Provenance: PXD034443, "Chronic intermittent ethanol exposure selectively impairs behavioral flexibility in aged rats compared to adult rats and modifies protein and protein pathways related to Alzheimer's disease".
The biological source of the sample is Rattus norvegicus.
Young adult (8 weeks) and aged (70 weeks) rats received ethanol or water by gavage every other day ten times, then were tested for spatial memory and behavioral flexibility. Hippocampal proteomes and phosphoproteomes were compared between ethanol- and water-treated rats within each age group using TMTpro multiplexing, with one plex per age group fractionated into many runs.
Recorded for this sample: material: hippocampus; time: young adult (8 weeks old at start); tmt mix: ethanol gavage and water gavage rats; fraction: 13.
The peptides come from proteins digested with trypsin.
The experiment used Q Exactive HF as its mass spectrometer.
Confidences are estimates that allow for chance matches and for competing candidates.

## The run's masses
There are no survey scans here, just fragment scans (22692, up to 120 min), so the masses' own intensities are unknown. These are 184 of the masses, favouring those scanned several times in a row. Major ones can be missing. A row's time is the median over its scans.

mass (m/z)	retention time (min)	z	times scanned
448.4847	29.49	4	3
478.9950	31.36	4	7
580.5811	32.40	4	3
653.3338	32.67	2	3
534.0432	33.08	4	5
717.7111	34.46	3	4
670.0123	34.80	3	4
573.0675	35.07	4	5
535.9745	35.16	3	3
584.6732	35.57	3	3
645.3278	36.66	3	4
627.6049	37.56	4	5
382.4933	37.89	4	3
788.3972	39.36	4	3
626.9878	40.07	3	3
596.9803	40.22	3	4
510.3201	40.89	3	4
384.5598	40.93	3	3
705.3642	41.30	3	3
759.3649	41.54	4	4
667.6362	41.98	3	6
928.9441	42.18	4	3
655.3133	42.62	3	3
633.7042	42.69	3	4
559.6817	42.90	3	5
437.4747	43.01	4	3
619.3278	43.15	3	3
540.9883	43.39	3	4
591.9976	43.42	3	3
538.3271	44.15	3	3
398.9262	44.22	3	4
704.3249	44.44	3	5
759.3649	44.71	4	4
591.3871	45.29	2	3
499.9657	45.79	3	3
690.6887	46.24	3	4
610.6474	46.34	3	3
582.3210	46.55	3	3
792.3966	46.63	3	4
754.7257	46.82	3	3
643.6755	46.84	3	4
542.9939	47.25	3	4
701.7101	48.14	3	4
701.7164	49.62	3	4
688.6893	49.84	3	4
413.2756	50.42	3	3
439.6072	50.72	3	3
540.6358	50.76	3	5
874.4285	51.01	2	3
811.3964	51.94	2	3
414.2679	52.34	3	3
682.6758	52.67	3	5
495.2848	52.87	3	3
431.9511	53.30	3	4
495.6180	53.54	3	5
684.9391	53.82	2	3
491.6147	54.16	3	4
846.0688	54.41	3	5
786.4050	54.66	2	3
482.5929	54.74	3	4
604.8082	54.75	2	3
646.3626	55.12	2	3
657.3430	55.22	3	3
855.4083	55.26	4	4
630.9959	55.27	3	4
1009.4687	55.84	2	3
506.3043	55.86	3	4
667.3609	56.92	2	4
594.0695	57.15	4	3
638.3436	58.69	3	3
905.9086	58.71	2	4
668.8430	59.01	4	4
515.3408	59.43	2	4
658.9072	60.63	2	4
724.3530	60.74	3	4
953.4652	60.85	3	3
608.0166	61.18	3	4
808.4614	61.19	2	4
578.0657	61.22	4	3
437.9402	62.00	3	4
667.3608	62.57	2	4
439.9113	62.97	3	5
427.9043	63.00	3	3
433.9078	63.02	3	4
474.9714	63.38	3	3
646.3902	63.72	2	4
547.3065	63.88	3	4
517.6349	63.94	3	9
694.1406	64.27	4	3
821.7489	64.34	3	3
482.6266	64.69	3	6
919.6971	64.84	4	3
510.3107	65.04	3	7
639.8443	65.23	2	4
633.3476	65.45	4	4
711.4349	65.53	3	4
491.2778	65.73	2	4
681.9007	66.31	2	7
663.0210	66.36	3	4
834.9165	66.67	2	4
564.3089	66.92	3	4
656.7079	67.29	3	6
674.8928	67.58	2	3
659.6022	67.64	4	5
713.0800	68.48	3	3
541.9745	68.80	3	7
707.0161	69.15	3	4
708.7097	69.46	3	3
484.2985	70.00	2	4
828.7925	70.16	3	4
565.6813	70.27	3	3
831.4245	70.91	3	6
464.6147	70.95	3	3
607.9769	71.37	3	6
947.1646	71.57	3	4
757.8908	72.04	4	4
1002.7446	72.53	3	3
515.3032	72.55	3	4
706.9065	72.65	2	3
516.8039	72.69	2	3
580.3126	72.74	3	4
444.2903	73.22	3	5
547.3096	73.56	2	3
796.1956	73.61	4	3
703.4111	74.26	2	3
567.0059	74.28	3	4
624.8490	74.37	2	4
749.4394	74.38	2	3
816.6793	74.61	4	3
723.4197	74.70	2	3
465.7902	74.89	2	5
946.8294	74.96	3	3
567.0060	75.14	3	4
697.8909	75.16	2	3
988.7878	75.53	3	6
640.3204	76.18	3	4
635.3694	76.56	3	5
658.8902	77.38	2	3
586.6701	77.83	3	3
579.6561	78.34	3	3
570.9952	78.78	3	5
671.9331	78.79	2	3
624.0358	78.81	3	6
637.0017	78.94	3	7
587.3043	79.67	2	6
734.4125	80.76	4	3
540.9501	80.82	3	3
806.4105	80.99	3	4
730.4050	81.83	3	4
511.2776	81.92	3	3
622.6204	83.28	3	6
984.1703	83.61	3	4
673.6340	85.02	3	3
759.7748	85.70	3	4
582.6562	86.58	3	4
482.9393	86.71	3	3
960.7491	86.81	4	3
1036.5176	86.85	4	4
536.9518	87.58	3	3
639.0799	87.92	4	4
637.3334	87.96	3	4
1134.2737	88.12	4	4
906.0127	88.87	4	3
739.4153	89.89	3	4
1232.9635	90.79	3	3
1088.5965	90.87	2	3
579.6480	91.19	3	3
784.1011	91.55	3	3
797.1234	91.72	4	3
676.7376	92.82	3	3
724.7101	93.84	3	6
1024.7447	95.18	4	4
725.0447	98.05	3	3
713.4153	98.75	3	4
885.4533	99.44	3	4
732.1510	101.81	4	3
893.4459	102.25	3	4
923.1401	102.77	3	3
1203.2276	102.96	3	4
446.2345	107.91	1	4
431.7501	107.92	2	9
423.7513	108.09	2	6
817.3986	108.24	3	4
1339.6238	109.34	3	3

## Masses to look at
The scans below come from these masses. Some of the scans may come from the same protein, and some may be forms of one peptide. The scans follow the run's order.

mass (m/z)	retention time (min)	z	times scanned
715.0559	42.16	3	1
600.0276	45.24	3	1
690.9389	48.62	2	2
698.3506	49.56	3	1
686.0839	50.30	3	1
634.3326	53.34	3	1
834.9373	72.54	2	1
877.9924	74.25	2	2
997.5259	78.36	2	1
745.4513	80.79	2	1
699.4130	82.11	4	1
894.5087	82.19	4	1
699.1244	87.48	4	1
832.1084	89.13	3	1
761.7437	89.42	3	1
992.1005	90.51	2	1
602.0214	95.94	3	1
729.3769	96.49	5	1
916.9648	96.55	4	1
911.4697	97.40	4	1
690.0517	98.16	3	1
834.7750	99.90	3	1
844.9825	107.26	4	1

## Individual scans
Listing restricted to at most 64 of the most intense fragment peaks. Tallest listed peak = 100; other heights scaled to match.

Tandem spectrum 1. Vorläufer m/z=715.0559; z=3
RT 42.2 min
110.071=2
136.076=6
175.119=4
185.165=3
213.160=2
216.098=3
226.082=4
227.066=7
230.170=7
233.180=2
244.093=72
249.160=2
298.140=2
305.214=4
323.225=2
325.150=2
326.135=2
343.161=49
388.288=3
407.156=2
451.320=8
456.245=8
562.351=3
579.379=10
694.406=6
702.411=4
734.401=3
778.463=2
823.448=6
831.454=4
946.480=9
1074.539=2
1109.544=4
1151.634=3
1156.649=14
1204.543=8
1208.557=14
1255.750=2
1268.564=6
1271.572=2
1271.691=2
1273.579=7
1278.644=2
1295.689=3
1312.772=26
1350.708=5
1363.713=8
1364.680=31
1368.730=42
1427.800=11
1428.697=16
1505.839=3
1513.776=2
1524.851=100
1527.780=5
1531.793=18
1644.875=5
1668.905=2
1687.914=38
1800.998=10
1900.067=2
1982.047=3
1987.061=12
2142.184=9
Explained peaks:
y1 +K(tmtpro): 451.320
y2 +Q: 579.379
y3 +D: 694.406
y4 +E: 823.448
y5 +K(tmtpro): 1255.750
y6 +G: 1312.772
y7 +D: 1427.800
y8 +P: 1524.851
y9 +Y: 1687.914
y10 +I: 1800.998
y11 +V: 1900.067
b2 +DQ: 244.093
b3 +V: 343.161
b4 +I: 456.245
y2-NH3: 562.351
b2-H2O: 226.082
b2-NH3: 227.066
b3-H2O: 325.150
b3-NH3: 326.135
a2: 216.098
int. VI-CO: 185.165
int. VI: 213.160
int. PDGK(tmtpro): 702.411
int. DGK(tmtpro)E: 734.401
int. PDGK(tmtpro)E: 831.454
int. PDGK(tmtpro)ED: 946.480
imm. Y: 136.076
cleaved tag: 305.214
Best candidate: DQVIYPDGK(tmtpro)EDQK(tmtpro), near certain, 99%
Protein: ATP-binding cassette sub-family D member 3 (Abcd3, P16970)

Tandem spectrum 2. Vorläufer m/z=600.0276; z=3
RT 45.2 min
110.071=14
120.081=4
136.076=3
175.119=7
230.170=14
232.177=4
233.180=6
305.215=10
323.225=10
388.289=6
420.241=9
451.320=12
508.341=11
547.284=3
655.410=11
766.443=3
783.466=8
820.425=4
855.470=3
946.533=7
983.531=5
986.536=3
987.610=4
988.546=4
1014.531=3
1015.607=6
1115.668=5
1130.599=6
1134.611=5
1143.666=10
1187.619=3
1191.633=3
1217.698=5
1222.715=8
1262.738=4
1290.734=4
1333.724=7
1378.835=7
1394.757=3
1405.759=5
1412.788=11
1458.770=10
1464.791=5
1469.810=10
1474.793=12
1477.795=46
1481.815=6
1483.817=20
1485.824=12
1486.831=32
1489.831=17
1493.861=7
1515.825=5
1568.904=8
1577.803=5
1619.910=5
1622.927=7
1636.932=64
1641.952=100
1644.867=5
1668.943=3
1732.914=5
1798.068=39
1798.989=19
Explained peaks:
y1 +K(tmtpro): 451.320
y2 +G: 508.341
y3 +F: 655.410
y4 +Q: 783.466
y5 +Y: 946.533
y6 +K(tmtpro): 1378.835
b1 +(tmtpro)-D: 420.241
b3 +K(tmtpro)Y: 1015.607
b4 +Q: 1143.666
b5 +F: 1290.734
y4-NH3: 766.443
a3: 987.610
a4: 1115.668
a5: 1262.738
p: 1798.068
imm. F: 120.081
imm. Y: 136.076
cleaved tag: 305.215
Best candidate: (tmtpro)-DK(tmtpro)YQFGK(tmtpro), very likely, 90%
Protein: Unconventional myosin-Va (Myo5a, Q9QYF3)

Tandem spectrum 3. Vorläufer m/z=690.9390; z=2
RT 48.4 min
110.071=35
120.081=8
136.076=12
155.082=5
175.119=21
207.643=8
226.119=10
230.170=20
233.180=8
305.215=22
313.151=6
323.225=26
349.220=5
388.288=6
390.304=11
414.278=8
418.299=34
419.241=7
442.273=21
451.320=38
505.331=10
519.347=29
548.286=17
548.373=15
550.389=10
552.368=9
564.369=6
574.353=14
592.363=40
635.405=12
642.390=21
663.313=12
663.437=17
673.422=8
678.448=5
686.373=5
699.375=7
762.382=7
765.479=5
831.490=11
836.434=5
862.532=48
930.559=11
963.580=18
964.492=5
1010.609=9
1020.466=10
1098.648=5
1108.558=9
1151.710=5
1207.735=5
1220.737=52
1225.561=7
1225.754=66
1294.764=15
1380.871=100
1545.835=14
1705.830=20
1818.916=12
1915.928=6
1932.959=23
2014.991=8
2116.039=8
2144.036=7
Explained peaks:
y1 +K(tmtpro): 451.320
y2 +V: 550.389
y3 +Q: 678.448
y4 +S: 765.479
y5 +P: 862.532
y6 +T: 963.580
b1 +(tmtpro)-L: 418.299
b2 +T: 519.347
b5 +PSQ: 831.490
b6 +V: 930.559
a1: 390.304
p: 1380.871
int. PSQ: 313.151
cleaved tag: 305.215
Best candidate: (tmtpro)-LTPSQVK(tmtpro), near certain, 99%
Protein: DENN domain containing 4A (Dennd4a, D4A518)

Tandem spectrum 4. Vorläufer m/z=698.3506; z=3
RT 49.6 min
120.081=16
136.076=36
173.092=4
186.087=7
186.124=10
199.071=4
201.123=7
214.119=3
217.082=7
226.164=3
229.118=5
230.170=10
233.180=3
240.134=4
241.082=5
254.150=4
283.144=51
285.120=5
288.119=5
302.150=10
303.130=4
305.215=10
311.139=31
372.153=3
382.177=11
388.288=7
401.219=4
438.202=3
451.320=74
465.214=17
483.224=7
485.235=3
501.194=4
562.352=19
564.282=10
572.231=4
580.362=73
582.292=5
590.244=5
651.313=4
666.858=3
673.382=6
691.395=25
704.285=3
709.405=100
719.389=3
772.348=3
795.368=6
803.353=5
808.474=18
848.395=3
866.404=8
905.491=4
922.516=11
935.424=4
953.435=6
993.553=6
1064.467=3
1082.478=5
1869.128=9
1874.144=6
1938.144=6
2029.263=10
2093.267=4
Explained peaks:
y1 +K(tmtpro): 451.320
y1++: 226.164
y2 +E: 580.362
y3 +E: 709.405
y4 +V: 808.474
y5 +N: 922.516
y6 +A: 993.553
b2 +YF: 311.139
b3 +A: 382.177
b4 +T: 483.224
b5 +V: 582.292
y2-H2O: 562.352
y3-H2O: 691.395
y5-NH3: 905.491
b4-H2O: 465.214
b5-H2O: 564.282
b6-H2O: 651.313
b8-H2O: 795.368
b9-H2O: 866.404
b10-H2O: 953.435
b11-H2O: 1082.478
a2: 283.144
int. AT: 173.092
int. AN: 186.087
int. NV-CO: 186.124
int. SE-H2O: 199.071
int. TV: 201.123
int. NV: 214.119
int. SE: 217.082
int. VE: 229.118
int. ASE: 288.119
int. SGSA: 303.130
imm. F: 120.081
imm. Y: 136.076
cleaved tag: 305.215
Best candidate: YFATVSGSASEANVEEK(tmtpro), near certain, 99%
Protein: Unconventional myosin-Va (Myo5a, Q9QYF3)

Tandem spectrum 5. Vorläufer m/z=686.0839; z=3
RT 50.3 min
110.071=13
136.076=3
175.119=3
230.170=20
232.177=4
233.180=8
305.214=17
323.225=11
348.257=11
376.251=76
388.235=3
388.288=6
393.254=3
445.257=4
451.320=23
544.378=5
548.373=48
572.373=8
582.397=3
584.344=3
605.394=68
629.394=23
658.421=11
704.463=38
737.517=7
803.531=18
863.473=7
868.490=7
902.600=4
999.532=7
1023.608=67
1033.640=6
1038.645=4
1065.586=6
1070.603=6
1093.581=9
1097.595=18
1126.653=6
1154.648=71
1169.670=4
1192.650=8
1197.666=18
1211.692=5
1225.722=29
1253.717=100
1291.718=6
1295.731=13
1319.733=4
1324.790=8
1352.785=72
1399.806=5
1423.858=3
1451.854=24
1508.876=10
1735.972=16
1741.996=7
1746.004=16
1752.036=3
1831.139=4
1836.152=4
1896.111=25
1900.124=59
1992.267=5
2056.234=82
Explained peaks:
y1 +K(tmtpro): 451.320
y2 +P: 548.373
y3 +G: 605.394
y4 +V: 704.463
y5 +V: 803.531
y6 +V: 902.600
y7 +M: 1033.640
y11: 1319.733
b1 +(tmtpro)-K(tmtpro): 737.517
b5: 1023.608
b6 +M: 1154.648
b7 +V: 1253.717
b8 +V: 1352.785
b9 +V: 1451.854
b10 +G: 1508.876
a6: 1126.653
a7: 1225.722
a8: 1324.790
a9: 1423.858
p: 2056.234
cleaved tag: 305.214
Best candidate: (tmtpro)-K(tmtpro)GGGDMVVVGPK(tmtpro), near certain, 99%
Protein: Tudor and KH domain-containing protein (Tdrkh, A6K2Q7)

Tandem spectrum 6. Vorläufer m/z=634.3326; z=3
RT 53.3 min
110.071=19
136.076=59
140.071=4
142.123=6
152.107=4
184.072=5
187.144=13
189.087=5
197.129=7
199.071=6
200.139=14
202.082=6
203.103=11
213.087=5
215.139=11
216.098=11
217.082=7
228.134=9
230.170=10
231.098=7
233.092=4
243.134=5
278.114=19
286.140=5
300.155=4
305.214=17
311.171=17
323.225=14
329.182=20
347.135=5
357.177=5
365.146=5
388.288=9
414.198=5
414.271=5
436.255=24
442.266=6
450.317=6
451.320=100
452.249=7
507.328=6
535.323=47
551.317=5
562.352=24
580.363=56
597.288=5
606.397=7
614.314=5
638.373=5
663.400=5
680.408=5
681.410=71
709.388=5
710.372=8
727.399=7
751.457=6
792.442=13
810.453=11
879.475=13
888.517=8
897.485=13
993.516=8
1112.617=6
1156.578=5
Explained peaks:
y1 +K(tmtpro): 451.320
y2 +E: 580.363
y3 +T: 681.410
y4 +E: 810.453
y5 +S: 897.485
b2 +LT: 215.139
b3 +N: 329.182
b4 +L: 442.266
b7 +EGV: 727.399
y2-H2O: 562.352
y3-H2O: 663.400
y4-H2O: 792.442
y5-H2O: 879.475
y6-H2O: 993.516
y7-H2O: 1156.578
b2-H2O: 197.129
b3-H2O: 311.171
b7-H2O: 709.388
b7-NH3: 710.372
a2: 187.144
a4: 414.271
int. NS-H2O: 184.072
int. SE-CO: 189.087
int. SE-H2O: 199.071
int. NL-CO: 200.139
int. NS: 202.082
int. ET-CO: 203.103
int. ET-H2O: 213.087
int. TN: 216.098
int. SE: 217.082
int. NL: 228.134
int. ET: 231.098
int. LE: 243.134
int. YN: 278.114
int. EGV: 286.140
int. LEG: 300.155
int. YNS-H2O: 347.135
int. NLE: 357.177
int. YNS: 365.146
int. NLEG: 414.198
imm. Y: 136.076
cleaved tag: 305.214
Best candidate: LTNLEGVYNSETEK(tmtpro), near certain, 99%
Protein: Unconventional myosin-Va (Myo5a, Q9QYF3)

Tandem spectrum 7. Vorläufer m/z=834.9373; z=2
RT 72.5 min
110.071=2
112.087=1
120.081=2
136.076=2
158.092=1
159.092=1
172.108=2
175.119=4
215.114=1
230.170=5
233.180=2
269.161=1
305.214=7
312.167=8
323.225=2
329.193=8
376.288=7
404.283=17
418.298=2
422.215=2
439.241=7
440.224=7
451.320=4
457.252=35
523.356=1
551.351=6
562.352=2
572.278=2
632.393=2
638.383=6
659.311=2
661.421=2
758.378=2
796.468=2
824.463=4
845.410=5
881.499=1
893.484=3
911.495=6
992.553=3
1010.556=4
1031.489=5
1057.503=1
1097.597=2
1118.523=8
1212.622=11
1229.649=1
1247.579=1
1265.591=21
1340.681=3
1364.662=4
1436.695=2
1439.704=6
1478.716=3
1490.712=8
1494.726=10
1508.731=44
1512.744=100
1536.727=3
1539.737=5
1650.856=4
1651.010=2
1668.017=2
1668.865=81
Explained peaks:
y1 +R: 175.119
y3 +PG: 329.193
y4 +Q: 457.252
y5 +D: 572.278
y6 +S: 659.311
y7 +V: 758.378
y8 +S: 845.410
y9 +W: 1031.489
y10 +S: 1118.523
y11 +F: 1265.591
b1 +(tmtpro)-V: 404.283
b2 +F: 551.351
b3 +S: 638.383
b4 +W: 824.463
b5 +S: 911.495
b6 +V: 1010.556
b7 +S: 1097.597
b8 +D: 1212.622
b9 +Q: 1340.681
y1-NH3: 158.092
y2-NH3: 215.114
y3-NH3: 312.167
y4-H2O: 439.241
y4-NH3: 440.224
y11-H2O: 1247.579
b5-H2O: 893.484
b6-H2O: 992.553
a1: 376.288
a2: 523.356
a4: 796.468
p: 1668.865
imm. R-NH3: 112.087
imm. F: 120.081
imm. W: 159.092
cleaved tag: 305.214
Best candidate: (tmtpro)-VFSWSVSDQPGR, near certain, 99%
Protein: WD repeat and FYVE domain-containing protein 3 (Wdfy3, A0A8I6A7K7)

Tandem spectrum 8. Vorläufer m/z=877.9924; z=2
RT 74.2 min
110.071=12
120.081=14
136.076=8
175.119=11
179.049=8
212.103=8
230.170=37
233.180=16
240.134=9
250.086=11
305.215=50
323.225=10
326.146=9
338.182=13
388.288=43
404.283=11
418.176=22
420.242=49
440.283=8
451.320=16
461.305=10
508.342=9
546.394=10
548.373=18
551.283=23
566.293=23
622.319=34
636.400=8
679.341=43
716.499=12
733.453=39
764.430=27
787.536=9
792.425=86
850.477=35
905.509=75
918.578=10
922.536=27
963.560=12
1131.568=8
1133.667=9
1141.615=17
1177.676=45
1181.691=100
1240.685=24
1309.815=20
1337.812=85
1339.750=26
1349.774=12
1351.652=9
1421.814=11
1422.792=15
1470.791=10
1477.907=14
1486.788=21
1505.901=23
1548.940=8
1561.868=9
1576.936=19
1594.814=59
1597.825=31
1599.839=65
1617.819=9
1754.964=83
Explained peaks:
y1 +C(cam): 179.049
y2 +A: 250.086
y4 +PA: 418.176
y5 +K(tmtpro): 850.477
y6 +L: 963.560
y8 +GL: 1133.667
b1 +(tmtpro)-D: 420.242
b2 +M: 551.283
b3 +A: 622.319
b4 +G: 679.341
b5 +L: 792.425
b6 +L: 905.509
b7 +K(tmtpro): 1337.812
b9 +PA: 1505.901
b10 +A: 1576.936
a5: 764.430
a7: 1309.815
a9: 1477.907
a10: 1548.940
int. PAA: 240.134
int. GLLK(tmtpro): 716.499
cleaved tag: 305.215
Best candidate: (tmtpro)-DMAGLLK(tmtpro)PAAC(cam), near certain, 99%
Protein: Pyruvate carboxylase, mitochondrial (Pc, P52873)

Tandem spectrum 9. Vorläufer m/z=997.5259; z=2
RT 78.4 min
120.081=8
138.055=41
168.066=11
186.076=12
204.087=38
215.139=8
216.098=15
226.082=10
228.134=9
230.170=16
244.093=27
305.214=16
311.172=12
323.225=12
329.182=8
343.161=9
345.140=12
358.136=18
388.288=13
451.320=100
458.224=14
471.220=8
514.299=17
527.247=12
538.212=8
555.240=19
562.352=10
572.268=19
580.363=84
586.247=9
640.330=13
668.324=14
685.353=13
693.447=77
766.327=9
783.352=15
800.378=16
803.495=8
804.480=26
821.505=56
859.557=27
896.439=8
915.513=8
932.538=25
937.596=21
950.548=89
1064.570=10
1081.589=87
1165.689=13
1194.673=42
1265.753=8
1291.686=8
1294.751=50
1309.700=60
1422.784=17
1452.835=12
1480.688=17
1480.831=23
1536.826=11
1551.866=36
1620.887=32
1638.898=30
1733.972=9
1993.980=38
Explained peaks:
y1 +K(tmtpro): 451.320
y2 +E: 580.363
y3 +L: 693.447
y4 +Q: 821.505
y5 +E: 950.548
y6 +M: 1081.589
y7 +L: 1194.673
y8 +D: 1309.700
y9 +L: 1422.784
y10 +N: 1536.826
b2 +LT: 215.139
b3 +N: 329.182
b4 +E: 458.224
b5 +N: 572.268
b6 +L: 685.353
b7 +D: 800.378
y2-H2O: 562.352
y4-H2O: 803.495
y4-NH3: 804.480
y5-H2O: 932.538
y6-NH3: 1064.570
y8-H2O: 1291.686
b3-H2O: 311.172
b5-NH3: 555.240
b6-NH3: 668.324
b7-NH3: 783.352
b8-NH3: 896.439
int. TN: 216.098
int. NE-H2O: 226.082
int. NL: 228.134
int. NE: 244.093
int. NLD: 343.161
int. TNE: 345.140
int. NEN: 358.136
int. NENL: 471.220
cleaved tag: 305.214
Best candidate: LTNENLDLMEQLEK(tmtpro), near certain, 99%
Protein: Unconventional myosin-Va (Myo5a, Q9QYF3)

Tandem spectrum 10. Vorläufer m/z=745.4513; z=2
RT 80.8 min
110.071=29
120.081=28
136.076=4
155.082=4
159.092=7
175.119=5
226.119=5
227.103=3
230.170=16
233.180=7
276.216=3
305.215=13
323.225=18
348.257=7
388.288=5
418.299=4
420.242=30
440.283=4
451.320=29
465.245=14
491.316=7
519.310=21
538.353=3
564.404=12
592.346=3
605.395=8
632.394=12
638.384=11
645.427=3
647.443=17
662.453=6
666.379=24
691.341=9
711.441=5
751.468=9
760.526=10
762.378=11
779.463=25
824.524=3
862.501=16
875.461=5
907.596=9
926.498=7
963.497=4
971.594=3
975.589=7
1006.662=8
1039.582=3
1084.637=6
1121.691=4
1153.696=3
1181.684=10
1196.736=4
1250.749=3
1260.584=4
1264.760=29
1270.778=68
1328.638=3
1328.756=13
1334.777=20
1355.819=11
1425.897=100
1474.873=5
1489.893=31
Explained peaks:
y1 +K(tmtpro): 451.320
y2 +L: 564.404
y3 +M(ox): 711.441
y4 +L: 824.524
y5 +F: 971.594
b1 +(tmtpro)-D: 420.242
b2 +V: 519.310
b3 +F: 666.379
b4 +L: 779.463
b5 +M(ox): 926.498
b6 +L: 1039.582
y3-CH4SO: 647.443
y4-CH4SO: 760.526
y5-CH4SO: 907.596
y6-CH4SO: 1006.662
b5-CH4SO: 862.501
b6-CH4SO: 975.589
a2: 491.316
a3: 638.384
a4: 751.468
p: 1489.893
imm. F: 120.081
cleaved tag: 305.215
Best candidate: (tmtpro)-DVFLM(ox)LK(tmtpro), near certain, 99%
Protein: Kinesin-like protein KIF2A (Kif2a, Q9WV63)

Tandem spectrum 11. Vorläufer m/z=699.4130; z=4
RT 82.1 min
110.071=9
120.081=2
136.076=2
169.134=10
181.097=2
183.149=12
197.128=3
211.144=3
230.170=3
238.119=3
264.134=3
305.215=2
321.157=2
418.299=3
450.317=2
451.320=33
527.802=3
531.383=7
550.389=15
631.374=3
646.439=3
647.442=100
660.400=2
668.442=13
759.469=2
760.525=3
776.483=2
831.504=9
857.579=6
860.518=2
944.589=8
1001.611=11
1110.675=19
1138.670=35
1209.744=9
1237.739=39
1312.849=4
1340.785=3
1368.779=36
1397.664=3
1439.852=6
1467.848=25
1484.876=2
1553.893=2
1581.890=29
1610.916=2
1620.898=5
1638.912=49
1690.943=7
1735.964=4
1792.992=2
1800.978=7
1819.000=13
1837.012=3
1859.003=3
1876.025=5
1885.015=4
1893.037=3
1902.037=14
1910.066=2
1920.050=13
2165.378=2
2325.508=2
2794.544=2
Explained peaks:
y1 +K(tmtpro): 451.320
y2 +V: 550.389
y3 +P: 647.442
y4 +I: 760.525
y5 +P: 857.579
b1 +(tmtpro)-L: 418.299
b2 +L: 531.383
b3 +H: 668.442
b4 +Y: 831.504
b5 +L: 944.589
b6 +G: 1001.611
b7 +H: 1138.670
b8 +V: 1237.739
b9 +M: 1368.779
b10 +V: 1467.848
b11 +N: 1581.890
b12 +G: 1638.912
b13 +P: 1735.964
b14 +T: 1837.012
b12-H2O: 1620.898
b14-H2O: 1819.000
b15-H2O: 1920.050
a7: 1110.675
a8: 1209.744
a9: 1340.785
a10: 1439.852
a11: 1553.893
a12: 1610.916
int. PV-CO: 169.134
int. PI-CO: 183.149
int. PV: 197.128
int. PI: 211.144
imm. H: 110.071
imm. Y: 136.076
cleaved tag: 305.215
Best candidate: (tmtpro)-LLHYLGHVMVNGPTTPIPVK(tmtpro), near certain, 99%
Protein: Pyruvate carboxylase, mitochondrial (Pc, P52873)

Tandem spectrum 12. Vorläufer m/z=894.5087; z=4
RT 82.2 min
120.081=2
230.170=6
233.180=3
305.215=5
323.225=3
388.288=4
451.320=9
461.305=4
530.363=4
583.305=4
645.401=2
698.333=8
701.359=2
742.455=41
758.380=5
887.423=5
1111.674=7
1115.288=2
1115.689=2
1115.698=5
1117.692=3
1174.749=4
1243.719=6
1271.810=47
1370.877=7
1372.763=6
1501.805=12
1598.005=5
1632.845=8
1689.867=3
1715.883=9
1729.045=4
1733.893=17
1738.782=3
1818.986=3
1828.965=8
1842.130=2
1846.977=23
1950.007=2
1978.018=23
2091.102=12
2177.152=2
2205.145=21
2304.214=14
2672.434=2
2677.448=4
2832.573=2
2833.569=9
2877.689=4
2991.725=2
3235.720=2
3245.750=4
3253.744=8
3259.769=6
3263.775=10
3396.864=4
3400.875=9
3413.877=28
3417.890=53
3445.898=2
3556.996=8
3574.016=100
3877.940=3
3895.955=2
Explained peaks:
y1 +K(tmtpro): 451.320
y3 +GH: 645.401
y4 +P: 742.455
y5 +K(tmtpro): 1174.749
y6 +P: 1271.810
y7 +V: 1370.877
y9 +LN: 1598.005
y10 +M: 1729.045
y11 +L: 1842.130
y17: 2877.689
b2 +(tmtpro)-YD: 583.305
b3 +D: 698.333
b5 +LK(tmtpro): 1243.719
b6 +E: 1372.763
b7 +E: 1501.805
b8 +M: 1632.845
b9 +T: 1733.893
b10 +L: 1846.977
b11 +M: 1978.018
b12 +L: 2091.102
b13 +N: 2205.145
b14 +V: 2304.214
b16 +PK(tmtpro): 2833.569
b9-H2O: 1715.883
b10-H2O: 1828.965
a10: 1818.986
a13: 2177.152
int. PK(tmtpro): 530.363
cleaved tag: 305.215
Best candidate: (tmtpro)-YDDLK(tmtpro)EEMTLMLNVPK(tmtpro)PGHK(tmtpro), near certain, 99%
Protein: Unconventional myosin-Va (Myo5a, Q9QYF3)

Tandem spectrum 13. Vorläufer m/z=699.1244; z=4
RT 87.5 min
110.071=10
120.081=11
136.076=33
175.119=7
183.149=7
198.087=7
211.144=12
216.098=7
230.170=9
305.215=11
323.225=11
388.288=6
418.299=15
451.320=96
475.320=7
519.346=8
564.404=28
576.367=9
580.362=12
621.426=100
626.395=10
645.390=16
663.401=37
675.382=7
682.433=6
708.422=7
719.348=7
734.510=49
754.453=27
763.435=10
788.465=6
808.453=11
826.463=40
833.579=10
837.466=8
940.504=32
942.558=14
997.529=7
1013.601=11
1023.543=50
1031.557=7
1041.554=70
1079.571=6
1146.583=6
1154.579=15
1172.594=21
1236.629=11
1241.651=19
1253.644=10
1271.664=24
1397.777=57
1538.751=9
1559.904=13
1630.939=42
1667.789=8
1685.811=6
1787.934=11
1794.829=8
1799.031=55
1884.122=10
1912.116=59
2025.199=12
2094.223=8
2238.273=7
Explained peaks:
y1 +K(tmtpro): 451.320
y2 +L: 564.404
y3 +G: 621.426
y4 +L: 734.510
y5 +V: 833.579
b1 +(tmtpro)-L: 418.299
b2 +T: 519.346
b3 +G: 576.367
b4 +S: 663.401
b5 +Y: 826.463
b6 +N: 940.504
b7 +T: 1041.554
b8 +M: 1172.594
b9 +V: 1271.664
b13: 1685.811
b4-H2O: 645.390
b5-H2O: 808.453
b7-H2O: 1023.543
b8-H2O: 1154.579
b9-H2O: 1253.644
b12-H2O: 1538.751
b13-H2O: 1667.789
int. NT-H2O: 198.087
int. NT: 216.098
imm. Y: 136.076
cleaved tag: 305.215
Best candidate: (tmtpro)-LTGSYNTMVGNNEGSMVLGLK(tmtpro), near certain, 99%
Protein: Sorting and assembly machinery component 50 homolog (Samm50, Q6AXV4)

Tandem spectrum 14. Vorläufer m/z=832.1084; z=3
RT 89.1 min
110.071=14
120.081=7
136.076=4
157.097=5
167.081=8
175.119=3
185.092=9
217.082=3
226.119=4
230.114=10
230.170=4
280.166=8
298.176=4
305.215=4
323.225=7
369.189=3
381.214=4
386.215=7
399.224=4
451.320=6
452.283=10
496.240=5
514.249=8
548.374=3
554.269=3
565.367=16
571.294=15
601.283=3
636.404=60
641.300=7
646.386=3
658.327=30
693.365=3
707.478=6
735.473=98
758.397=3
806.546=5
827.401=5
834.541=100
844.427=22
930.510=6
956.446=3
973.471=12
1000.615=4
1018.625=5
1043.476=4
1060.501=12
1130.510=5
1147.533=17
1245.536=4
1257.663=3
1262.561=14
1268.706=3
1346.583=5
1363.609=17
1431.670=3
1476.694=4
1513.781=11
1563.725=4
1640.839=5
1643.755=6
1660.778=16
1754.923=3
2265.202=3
Explained peaks:
y2 +PN: 230.114
y3 +R: 386.215
y5 +GQ: 571.294
y6 +S: 658.327
y8 +SV: 844.427
y9 +E: 973.471
y10 +S: 1060.501
y11 +S: 1147.533
y12 +D: 1262.561
y13 +T: 1363.609
y14 +L: 1476.694
y15 +S: 1563.725
y16 +P: 1660.778
b1 +(tmtpro)-F: 452.283
b2 +L: 565.367
b3 +A: 636.404
b4 +V: 735.473
b5 +V: 834.541
b7 +PS: 1018.625
b19: 2265.202
y3-NH3: 369.189
y5-NH3: 554.269
y6-NH3: 641.300
y8-NH3: 827.401
y9-NH3: 956.446
y10-NH3: 1043.476
y11-NH3: 1130.510
y12-NH3: 1245.536
y13-NH3: 1346.583
y16-NH3: 1643.755
b7-H2O: 1000.615
a4: 707.478
a5: 806.546
int. PS-CO: 157.097
int. PS-H2O: 167.081
int. PS: 185.092
int. TD: 217.082
int. PSL-H2O: 280.166
int. PSL: 298.176
int. PSLT: 399.224
int. PSLTD: 514.249
int. PSLTDS: 601.283
imm. F: 120.081
cleaved tag: 305.215
Best candidate: (tmtpro)-FLAVVPSLTDSSESVSGQRPN, near certain, 99%
Protein: WD repeat and FYVE domain-containing protein 3 (Wdfy3, A0A8I6A7K7)

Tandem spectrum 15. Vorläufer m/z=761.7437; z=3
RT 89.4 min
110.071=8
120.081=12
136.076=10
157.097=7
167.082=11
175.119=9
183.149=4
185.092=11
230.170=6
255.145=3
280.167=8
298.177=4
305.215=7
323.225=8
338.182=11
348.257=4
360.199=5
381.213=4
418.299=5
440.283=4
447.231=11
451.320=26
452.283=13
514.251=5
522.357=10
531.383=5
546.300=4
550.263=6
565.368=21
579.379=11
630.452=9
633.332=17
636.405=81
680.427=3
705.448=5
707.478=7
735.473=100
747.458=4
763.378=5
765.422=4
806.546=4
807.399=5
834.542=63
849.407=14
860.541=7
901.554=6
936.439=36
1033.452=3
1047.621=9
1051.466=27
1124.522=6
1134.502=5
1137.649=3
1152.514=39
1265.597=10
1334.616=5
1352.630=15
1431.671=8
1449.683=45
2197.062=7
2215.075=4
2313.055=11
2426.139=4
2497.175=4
Compared with scan 14, the neutral mass is about 211.09 Da lighter. The peaks in common include scan 14's b1, b2, b3, b4 and b5. Moved by the same mass: that scan's y3 to 175.119 (y1 here), y5 to 360.199 (y3 here), y6 to 447.231 (y4 here), y8 to 633.332 (y6 here), y10 to 849.407 (y8 here).
Explained peaks:
y1 +R: 175.119
y3 +GQ: 360.199
y4 +S: 447.231
y5 +V: 546.300
y6 +S: 633.332
y8 +SE: 849.407
y9 +S: 936.439
y10 +D: 1051.466
y11 +T: 1152.514
y12 +L: 1265.597
y13 +S: 1352.630
y14 +P: 1449.683
b1 +(tmtpro)-F: 452.283
b2 +L: 565.368
b3 +A: 636.405
b4 +V: 735.473
b5 +V: 834.542
y10-H2O: 1033.452
y11-H2O: 1134.502
y13-H2O: 1334.616
y14-H2O: 1431.671
a4: 707.478
a5: 806.546
int. PS-CO: 157.097
int. PS-H2O: 167.082
int. PS: 185.092
int. PSL-H2O: 280.167
int. PSL: 298.177
int. PSLTD: 514.251
imm. F: 120.081
cleaved tag: 305.215
Best candidate: (tmtpro)-FLAVVPSLTDSSESVSGQR, near certain, 99%
Protein: WD repeat and FYVE domain-containing protein 3 (Wdfy3, A0A8I6A7K7)

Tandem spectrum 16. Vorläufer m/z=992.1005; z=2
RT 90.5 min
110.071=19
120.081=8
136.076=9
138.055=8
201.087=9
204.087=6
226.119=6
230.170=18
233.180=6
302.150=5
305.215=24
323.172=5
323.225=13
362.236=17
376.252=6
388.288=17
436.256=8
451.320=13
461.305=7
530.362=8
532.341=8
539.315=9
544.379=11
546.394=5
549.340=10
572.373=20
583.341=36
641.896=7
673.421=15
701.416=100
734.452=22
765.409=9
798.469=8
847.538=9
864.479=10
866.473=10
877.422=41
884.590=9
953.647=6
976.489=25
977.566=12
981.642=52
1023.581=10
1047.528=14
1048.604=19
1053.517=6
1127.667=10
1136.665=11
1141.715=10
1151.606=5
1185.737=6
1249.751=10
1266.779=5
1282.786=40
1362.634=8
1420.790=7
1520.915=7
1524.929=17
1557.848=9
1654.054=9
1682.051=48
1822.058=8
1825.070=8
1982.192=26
Explained peaks:
y2 +PW: 302.150
y3 +K(tmtpro): 734.452
y4 +I: 847.538
y7 +PQI: 1185.737
y8 +P: 1282.786
y8++: 641.896
b1 +(tmtpro)-G: 362.236
b3 +PL: 572.373
b4 +E: 701.416
b5 +P: 798.469
b7 +PQ: 1023.581
b8 +I: 1136.665
b9 +I: 1249.751
b10 +K(tmtpro): 1682.051
a3: 544.379
a4: 673.421
a10: 1654.054
int. PPQ: 323.172
int. PPQI: 436.256
int. PPQII: 549.340
int. PQIIK(tmtpro): 884.590
int. PPQIIK(tmtpro): 981.642
cleaved tag: 305.215
Best candidate: (tmtpro)-GPLEPPQIIK(tmtpro)PW, near certain, 99%
Protein: Rho guanine nucleotide exchange factor 6 (Arhgef6, Q5XXR3)

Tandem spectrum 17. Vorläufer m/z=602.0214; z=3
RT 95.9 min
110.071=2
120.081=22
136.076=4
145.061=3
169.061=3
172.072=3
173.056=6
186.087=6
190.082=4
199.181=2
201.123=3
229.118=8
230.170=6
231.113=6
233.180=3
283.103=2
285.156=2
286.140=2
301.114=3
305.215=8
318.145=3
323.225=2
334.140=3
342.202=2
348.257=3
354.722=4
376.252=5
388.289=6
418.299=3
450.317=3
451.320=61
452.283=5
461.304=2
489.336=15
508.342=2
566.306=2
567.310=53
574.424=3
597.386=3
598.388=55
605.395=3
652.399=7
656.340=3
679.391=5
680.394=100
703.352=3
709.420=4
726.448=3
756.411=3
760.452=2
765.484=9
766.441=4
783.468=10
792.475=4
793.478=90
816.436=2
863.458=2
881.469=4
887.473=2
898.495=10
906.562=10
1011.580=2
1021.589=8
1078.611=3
Explained peaks:
y1 +K(tmtpro): 451.320
y2 +F: 598.388
y3 +Q: 726.448
y4 +G: 783.468
y5 +D: 898.495
y6 +L: 1011.580
b1 +(tmtpro)-F: 452.283
b2 +D: 567.310
b3 +L: 680.394
b4 +L: 793.478
b5 +L: 906.562
b6 +D: 1021.589
b7 +G: 1078.611
y3-NH3: 709.420
y4-NH3: 766.441
y5-NH3: 881.469
a3: 652.399
a4: 765.484
int. DG-CO: 145.061
int. DG: 173.056
int. GQ: 186.087
int. DL-CO: 201.123
int. DL: 229.118
int. LDG: 286.140
int. DGQ: 301.114
int. DLL: 342.202
imm. F: 120.081
cleaved tag: 305.215
Best candidate: (tmtpro)-FDLLLDGQFK(tmtpro), near certain, 99%
Protein: Lipoyl amidotransferase LIPT1, mitochondrial (Lipt1, A0A8I5ZRJ8)

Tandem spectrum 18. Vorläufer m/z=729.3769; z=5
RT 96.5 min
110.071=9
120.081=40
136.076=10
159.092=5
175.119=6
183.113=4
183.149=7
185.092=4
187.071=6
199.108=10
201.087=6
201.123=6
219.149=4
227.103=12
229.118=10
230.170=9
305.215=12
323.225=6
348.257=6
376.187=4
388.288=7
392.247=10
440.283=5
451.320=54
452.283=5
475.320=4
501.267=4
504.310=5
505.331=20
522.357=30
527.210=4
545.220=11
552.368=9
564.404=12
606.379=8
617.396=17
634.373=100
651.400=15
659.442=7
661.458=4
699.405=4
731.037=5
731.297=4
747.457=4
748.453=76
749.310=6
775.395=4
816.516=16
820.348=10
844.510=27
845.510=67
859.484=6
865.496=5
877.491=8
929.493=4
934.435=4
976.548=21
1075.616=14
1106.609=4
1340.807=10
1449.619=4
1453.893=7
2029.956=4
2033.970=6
Explained peaks:
y1 +K(tmtpro): 451.320
y2 +A: 522.357
y3 +E: 651.400
y4 +P: 748.453
y5 +E: 877.491
b1 +(tmtpro)-S: 392.247
b2 +L: 505.331
b3 +E: 634.373
b5 +PL: 844.510
y5-H2O: 859.484
a3: 606.379
a5: 816.516
int. PS: 185.092
int. GE: 187.071
int. EP-CO: 199.108
int. EA: 201.087
int. VE-CO: 201.123
int. EP: 227.103
int. VE: 229.118
int. EFV: 376.187
int. PSSGTD: 545.220
imm. F: 120.081
cleaved tag: 305.215
Best candidate: (tmtpro)-SLEPLPSSGTDFGALGEEAEFVEVEPEAK(tmtpro), very likely, 90%
Protein: Sorting and assembly machinery component 50 homolog (Samm50, Q6AXV4)

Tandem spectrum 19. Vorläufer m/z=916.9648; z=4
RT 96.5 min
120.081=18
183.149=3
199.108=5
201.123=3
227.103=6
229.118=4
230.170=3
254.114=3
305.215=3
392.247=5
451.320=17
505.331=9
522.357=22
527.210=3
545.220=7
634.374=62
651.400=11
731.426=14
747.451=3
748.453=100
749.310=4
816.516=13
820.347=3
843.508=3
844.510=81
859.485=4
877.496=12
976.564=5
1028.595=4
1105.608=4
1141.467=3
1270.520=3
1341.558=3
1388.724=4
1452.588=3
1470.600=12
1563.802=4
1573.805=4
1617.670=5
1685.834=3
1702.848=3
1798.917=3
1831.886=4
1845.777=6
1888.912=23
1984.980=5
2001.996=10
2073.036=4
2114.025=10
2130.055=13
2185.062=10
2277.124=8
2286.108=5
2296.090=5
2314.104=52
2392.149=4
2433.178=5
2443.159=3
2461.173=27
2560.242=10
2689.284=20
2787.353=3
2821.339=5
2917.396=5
Relative to scan 18, the neutral mass is about 21.98 Da heavier. Recurring here: scan 18's b2, b3, b5, y1, y2, y3, y4 and y5.
Explained peaks:
y1 +K(tmtpro): 451.320
y2 +A: 522.357
y3 +E: 651.400
y4 +P: 748.453
y5 +E: 877.496
y6 +V: 976.564
y7 +E: 1105.608
y11: 1573.805
y12 +E: 1702.848
y13 +E: 1831.886
y14 +G: 1888.912
y15 +L: 2001.996
y16 +A: 2073.036
y17 +G: 2130.055
y18 +F: 2277.124
y19 +D: 2392.149
y24: 2821.339
b1 +(tmtpro)-S: 392.247
b2 +L: 505.331
b3 +E: 634.374
b4 +P: 731.426
b5 +L: 844.510
b7 +PS: 1028.595
b11: 1388.724
b20: 2314.104
b21 +F: 2461.173
b22 +V: 2560.242
b23 +E: 2689.284
b25 +VE: 2917.396
y5-H2O: 859.485
y12-NH3: 1685.834
y15-NH3: 1984.980
b20-H2O: 2296.090
b21-H2O: 2443.159
a5: 816.516
a20: 2286.108
a21: 2433.178
int. EP-CO: 199.108
int. VE-CO: 201.123
int. EP: 227.103
int. VE: 229.118
int. E(na)FVE: 527.210
int. PSSGTD: 545.220
imm. F: 120.081
cleaved tag: 305.215
Best candidate: (tmtpro)-SLEPLPSSGTDFGALGEEAEFVEVEPEAK(tmtpro) + a sodium ion in place of a proton (+21.982 Da) (site open), very likely, 90%
Protein: Sorting and assembly machinery component 50 homolog (Samm50, Q6AXV4)

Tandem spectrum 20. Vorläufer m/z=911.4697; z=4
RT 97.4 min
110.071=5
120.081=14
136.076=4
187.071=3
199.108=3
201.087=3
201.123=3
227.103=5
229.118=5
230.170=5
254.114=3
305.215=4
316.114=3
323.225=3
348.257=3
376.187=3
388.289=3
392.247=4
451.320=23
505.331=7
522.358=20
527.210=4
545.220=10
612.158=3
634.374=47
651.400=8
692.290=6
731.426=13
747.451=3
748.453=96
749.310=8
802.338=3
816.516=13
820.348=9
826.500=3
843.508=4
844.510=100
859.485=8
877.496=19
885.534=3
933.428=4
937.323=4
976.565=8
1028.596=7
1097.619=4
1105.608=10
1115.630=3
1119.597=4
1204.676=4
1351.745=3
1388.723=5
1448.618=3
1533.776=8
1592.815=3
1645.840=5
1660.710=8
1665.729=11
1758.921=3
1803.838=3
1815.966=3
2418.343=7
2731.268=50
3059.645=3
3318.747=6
Same neutral mass as scan 18, in a different charge state. The peaks in common include that scan's b2, b3, b5, y1, y2, y3, y4 and y5.
Explained peaks:
y1 +K(tmtpro): 451.320
y2 +A: 522.358
y3 +E: 651.400
y4 +P: 748.453
y5 +E: 877.496
y6 +V: 976.565
y7 +E: 1105.608
y8 +V: 1204.676
y9 +F: 1351.745
b1 +(tmtpro)-S: 392.247
b2 +L: 505.331
b3 +E: 634.374
b4 +P: 731.426
b5 +L: 844.510
b7 +PS: 1028.596
b8 +S: 1115.630
b11 +GTD: 1388.723
b13 +FG: 1592.815
y5-H2O: 859.485
b5-H2O: 826.500
b8-H2O: 1097.619
b14-H2O: 1645.840
b15-H2O: 1758.921
a5: 816.516
int. GE: 187.071
int. EP-CO: 199.108
int. EA: 201.087
int. VE-CO: 201.123
int. EP: 227.103
int. VE: 229.118
int. GEE: 316.114
int. EFV: 376.187
int. PSSGTD: 545.220
imm. F: 120.081
cleaved tag: 305.215
Best candidate: (tmtpro)-SLEPLPSSGTDFGALGEEAEFVEVEPEAK(tmtpro), near certain, 99%
Protein: Sorting and assembly machinery component 50 homolog (Samm50, Q6AXV4)

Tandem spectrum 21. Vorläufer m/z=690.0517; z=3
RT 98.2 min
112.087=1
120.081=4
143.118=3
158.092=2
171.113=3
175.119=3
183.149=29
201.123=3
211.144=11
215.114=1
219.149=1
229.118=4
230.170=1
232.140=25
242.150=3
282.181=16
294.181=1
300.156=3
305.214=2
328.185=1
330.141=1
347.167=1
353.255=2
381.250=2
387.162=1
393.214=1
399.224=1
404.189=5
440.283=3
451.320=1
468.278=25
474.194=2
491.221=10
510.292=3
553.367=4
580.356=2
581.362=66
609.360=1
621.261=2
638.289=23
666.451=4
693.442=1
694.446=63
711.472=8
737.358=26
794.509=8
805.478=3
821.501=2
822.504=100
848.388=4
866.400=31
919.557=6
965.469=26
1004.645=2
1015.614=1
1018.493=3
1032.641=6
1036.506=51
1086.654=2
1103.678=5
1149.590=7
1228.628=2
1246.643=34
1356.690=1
Explained peaks:
y1 +R: 175.119
y2 +G: 232.140
y3 +D: 347.167
y4 +G: 404.189
y5 +S: 491.221
y6 +F: 638.289
y7 +V: 737.358
y8 +E: 866.400
y9 +V: 965.469
y10 +A: 1036.506
y11 +I: 1149.590
y12 +P: 1246.643
b1 +(tmtpro)-Y: 468.278
b2 +L: 581.362
b3 +L: 694.446
b4 +Q: 822.504
b5 +P: 919.557
b6 +I: 1032.641
b7 +A: 1103.678
y1-NH3: 158.092
y2-NH3: 215.114
y3-NH3: 330.141
y4-NH3: 387.162
y5-NH3: 474.194
y6-NH3: 621.261
y8-H2O: 848.388
y10-H2O: 1018.493
y12-H2O: 1228.628
y13-H2O: 1356.690
b4-NH3: 805.478
b6-NH3: 1015.614
b7-NH3: 1086.654
a1: 440.283
a2: 553.367
a3: 666.451
a4: 794.509
a6: 1004.645
int. AV-CO: 143.118
int. AV: 171.113
int. PI-CO: 183.149
int. VE-CO: 201.123
int. PI: 211.144
int. VE: 229.118
int. LQ: 242.150
int. PIA: 282.181
int. AVE: 300.156
int. VEV: 328.185
int. PIAV: 381.250
int. AVEV: 399.224
int. PIAVE: 510.292
int. PIAVEV: 609.360
imm. R-NH3: 112.087
imm. F: 120.081
cleaved tag: 305.214
Best candidate: (tmtpro)-YLLQPIAVEVFSGDGR, near certain, 99%
Protein: WD repeat and FYVE domain-containing protein 3 (Wdfy3, A0A8I6A7K7)

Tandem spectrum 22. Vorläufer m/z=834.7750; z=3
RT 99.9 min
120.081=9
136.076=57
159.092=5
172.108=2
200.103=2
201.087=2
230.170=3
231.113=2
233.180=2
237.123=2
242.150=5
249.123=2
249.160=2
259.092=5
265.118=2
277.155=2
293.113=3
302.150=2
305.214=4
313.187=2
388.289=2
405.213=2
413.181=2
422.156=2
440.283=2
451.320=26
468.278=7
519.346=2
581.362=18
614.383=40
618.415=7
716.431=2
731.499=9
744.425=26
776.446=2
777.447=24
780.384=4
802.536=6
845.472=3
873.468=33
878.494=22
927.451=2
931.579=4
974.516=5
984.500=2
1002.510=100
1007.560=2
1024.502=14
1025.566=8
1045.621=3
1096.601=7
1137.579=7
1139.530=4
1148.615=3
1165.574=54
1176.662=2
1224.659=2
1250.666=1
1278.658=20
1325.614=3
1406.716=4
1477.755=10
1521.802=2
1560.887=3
Explained peaks:
y1 +K(tmtpro): 451.320
y2 +Y: 614.383
y3 +Y: 777.447
y4 +T: 878.494
y5 +F: 1025.566
y6 +A: 1096.601
y7 +Q: 1224.659
b1 +(tmtpro)-Y: 468.278
b2 +L: 581.362
b3 +Y: 744.425
b4 +E: 873.468
b5 +E: 1002.510
b6 +Y: 1165.574
b7 +L: 1278.658
b8 +Q: 1406.716
b9 +A: 1477.755
y5-H2O: 1007.560
b5-H2O: 984.500
a1: 440.283
a3: 716.431
a4: 845.472
a5: 974.516
a6: 1137.579
a7: 1250.666
int. QA-CO: 172.108
int. QA: 200.103
int. FT-H2O: 231.113
int. TY-CO: 237.123
int. LQ: 242.150
int. FT: 249.123
int. LY-CO: 249.160
int. EE: 259.092
int. TY: 265.118
int. LY: 277.155
int. YE: 293.113
int. LQA: 313.187
int. YLQ: 405.213
int. YEE: 422.156
imm. F: 120.081
imm. Y: 136.076
cleaved tag: 305.214
Best candidate: (tmtpro)-YLYEEYLQAFTYYK(tmtpro), near certain, 99%
Protein: ATP-binding cassette sub-family D member 3 (Abcd3, P16970)
Likely co-fragmented peptide: (tmtpro)-LTVIAENMWDPFSTTQTSR, 3+, precursor 834.43. Ions: b2 519.346, b3 618.415, b4 731.499, y7 780.384, b5 802.536, y8 927.451, b6 931.579, y9 1024.502, b7 1045.621, y10 1139.530, b8 1176.662, y11 1325.614

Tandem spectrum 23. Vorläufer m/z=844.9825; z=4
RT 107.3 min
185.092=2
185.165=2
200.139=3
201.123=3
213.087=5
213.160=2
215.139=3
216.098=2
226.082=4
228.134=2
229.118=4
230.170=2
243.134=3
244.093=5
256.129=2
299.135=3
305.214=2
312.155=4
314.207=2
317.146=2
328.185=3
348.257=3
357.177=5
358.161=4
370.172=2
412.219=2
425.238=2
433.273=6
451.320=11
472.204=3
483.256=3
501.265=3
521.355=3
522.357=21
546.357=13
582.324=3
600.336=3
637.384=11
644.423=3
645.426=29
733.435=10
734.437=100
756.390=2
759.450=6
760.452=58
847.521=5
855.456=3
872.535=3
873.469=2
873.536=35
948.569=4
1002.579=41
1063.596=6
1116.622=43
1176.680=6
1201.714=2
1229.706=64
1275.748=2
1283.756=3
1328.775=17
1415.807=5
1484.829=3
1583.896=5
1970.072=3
Explained peaks:
y1 +K(tmtpro): 451.320
y2 +A: 522.357
y3 +D: 637.384
y4 +P: 734.437
y5 +L: 847.521
y6 +T: 948.569
y7 +D: 1063.596
y8 +L: 1176.680
y9 +V: 1275.748
b1 +(tmtpro)-Q: 433.273
b2 +L: 546.357
b3 +V: 645.426
b4 +D: 760.452
b5 +L: 873.536
b6 +E: 1002.579
b7 +N: 1116.622
b8 +L: 1229.706
b9 +V: 1328.775
b10 +S: 1415.807
b11-H2O: 1484.829
b12-H2O: 1583.896
a8: 1201.714
int. PD-CO: 185.092
int. LV-CO: 185.165
int. NL-CO: 200.139
int. DL-CO: 201.123
int. PD: 213.087
int. LV: 213.160
int. TL: 215.139
int. SQ: 216.098
int. EN-H2O: 226.082
int. NL: 228.134
int. DL: 229.118
int. LE: 243.134
int. EN: 244.093
int. SQT-H2O: 299.135
int. TLV: 314.207
int. SQT: 317.146
int. LVD: 328.185
int. LEN: 357.177
int. DLE: 358.161
int. DLEN: 472.204
cleaved tag: 305.214
Best candidate: (tmtpro)-QLVDLENLVSSVASQTLVLDTLPDAK(tmtpro), near certain, 99%
Protein: Regulator of G-protein signaling 14 (Rgs14, O08773)

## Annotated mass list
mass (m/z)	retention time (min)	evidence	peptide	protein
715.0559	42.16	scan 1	DQVIYPDGK(tmtpro)EDQK(tmtpro)	Abcd3
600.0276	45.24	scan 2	(tmtpro)-DK(tmtpro)YQFGK(tmtpro)	Myo5a
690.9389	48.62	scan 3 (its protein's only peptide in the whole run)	(tmtpro)-LTPSQVK(tmtpro)	Dennd4a (rests on one peptide)
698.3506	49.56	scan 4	YFATVSGSASEANVEEK(tmtpro)	Myo5a
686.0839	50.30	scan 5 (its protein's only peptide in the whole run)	(tmtpro)-K(tmtpro)GGGDMVVVGPK(tmtpro)	Tdrkh (rests on one peptide)
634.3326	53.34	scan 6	LTNLEGVYNSETEK(tmtpro)	Myo5a
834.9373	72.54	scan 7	(tmtpro)-VFSWSVSDQPGR	Wdfy3
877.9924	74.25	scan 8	(tmtpro)-DMAGLLK(tmtpro)PAAC(cam)	Pc
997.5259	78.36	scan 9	LTNENLDLMEQLEK(tmtpro)	Myo5a
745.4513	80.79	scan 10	(tmtpro)-DVFLM(ox)LK(tmtpro)	Kif2a
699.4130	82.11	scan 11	(tmtpro)-LLHYLGHVMVNGPTTPIPVK(tmtpro)	Pc
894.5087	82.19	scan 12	(tmtpro)-YDDLK(tmtpro)EEMTLMLNVPK(tmtpro)PGHK(tmtpro)	Myo5a
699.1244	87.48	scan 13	(tmtpro)-LTGSYNTMVGNNEGSMVLGLK(tmtpro)	Samm50
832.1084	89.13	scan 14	(tmtpro)-FLAVVPSLTDSSESVSGQRPN	Wdfy3
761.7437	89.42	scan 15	(tmtpro)-FLAVVPSLTDSSESVSGQR	Wdfy3
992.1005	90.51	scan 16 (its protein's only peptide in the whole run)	(tmtpro)-GPLEPPQIIK(tmtpro)PW	Arhgef6 (rests on one peptide)
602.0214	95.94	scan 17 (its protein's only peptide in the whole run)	(tmtpro)-FDLLLDGQFK(tmtpro)	Lipt1 (rests on one peptide)
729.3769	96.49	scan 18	(tmtpro)-SLEPLPSSGTDFGALGEEAEFVEVEPEAK(tmtpro)	Samm50
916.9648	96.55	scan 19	(tmtpro)-SLEPLPSSGTDFGALGEEAEFVEVEPEAK(tmtpro) and a sodium ion in place of a proton (+21.982 Da), position not fixed by the fragments	Samm50
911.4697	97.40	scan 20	(tmtpro)-SLEPLPSSGTDFGALGEEAEFVEVEPEAK(tmtpro)	Samm50
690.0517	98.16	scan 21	(tmtpro)-YLLQPIAVEVFSGDGR	Wdfy3
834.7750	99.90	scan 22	(tmtpro)-YLYEEYLQAFTYYK(tmtpro)	Abcd3
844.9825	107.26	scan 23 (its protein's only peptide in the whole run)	(tmtpro)-QLVDLENLVSSVASQTLVLDTLPDAK(tmtpro)	Rgs14 (rests on one peptide)

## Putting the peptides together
- Scans 1 and 22: 2 peptides of ATP-binding cassette sub-family D member 3 (Abcd3, P16970). These scans cover residues 161-174 and 521-533 of its 659 residues.
- Scans 2, 4, 6, 9 and 12: 5 peptides of Unconventional myosin-Va (Myo5a, Q9QYF3). These scans cover residues 179-195, 739-745, 950-963, 1092-1111 and 1381-1394 of its 1828 residues.
- Scans 7, 14, 15 and 21: 4 peptides of WD repeat and FYVE domain-containing protein 3 (Wdfy3, A0A8I6A7K7). These scans cover residues 2623-2638, 2656-2676 and 3433-3444 of its 3525 residues.
- Scans 8 and 11: 2 peptides of Pyruvate carboxylase, mitochondrial (Pc, P52873). These scans cover residues 500-519 and 742-752 of its 1178 residues.
- Scans 13, 18, 19 and 20: 2 peptides of Sorting and assembly machinery component 50 homolog (Samm50, Q6AXV4). These scans cover residues 8-36 and 128-148 of its 469 residues.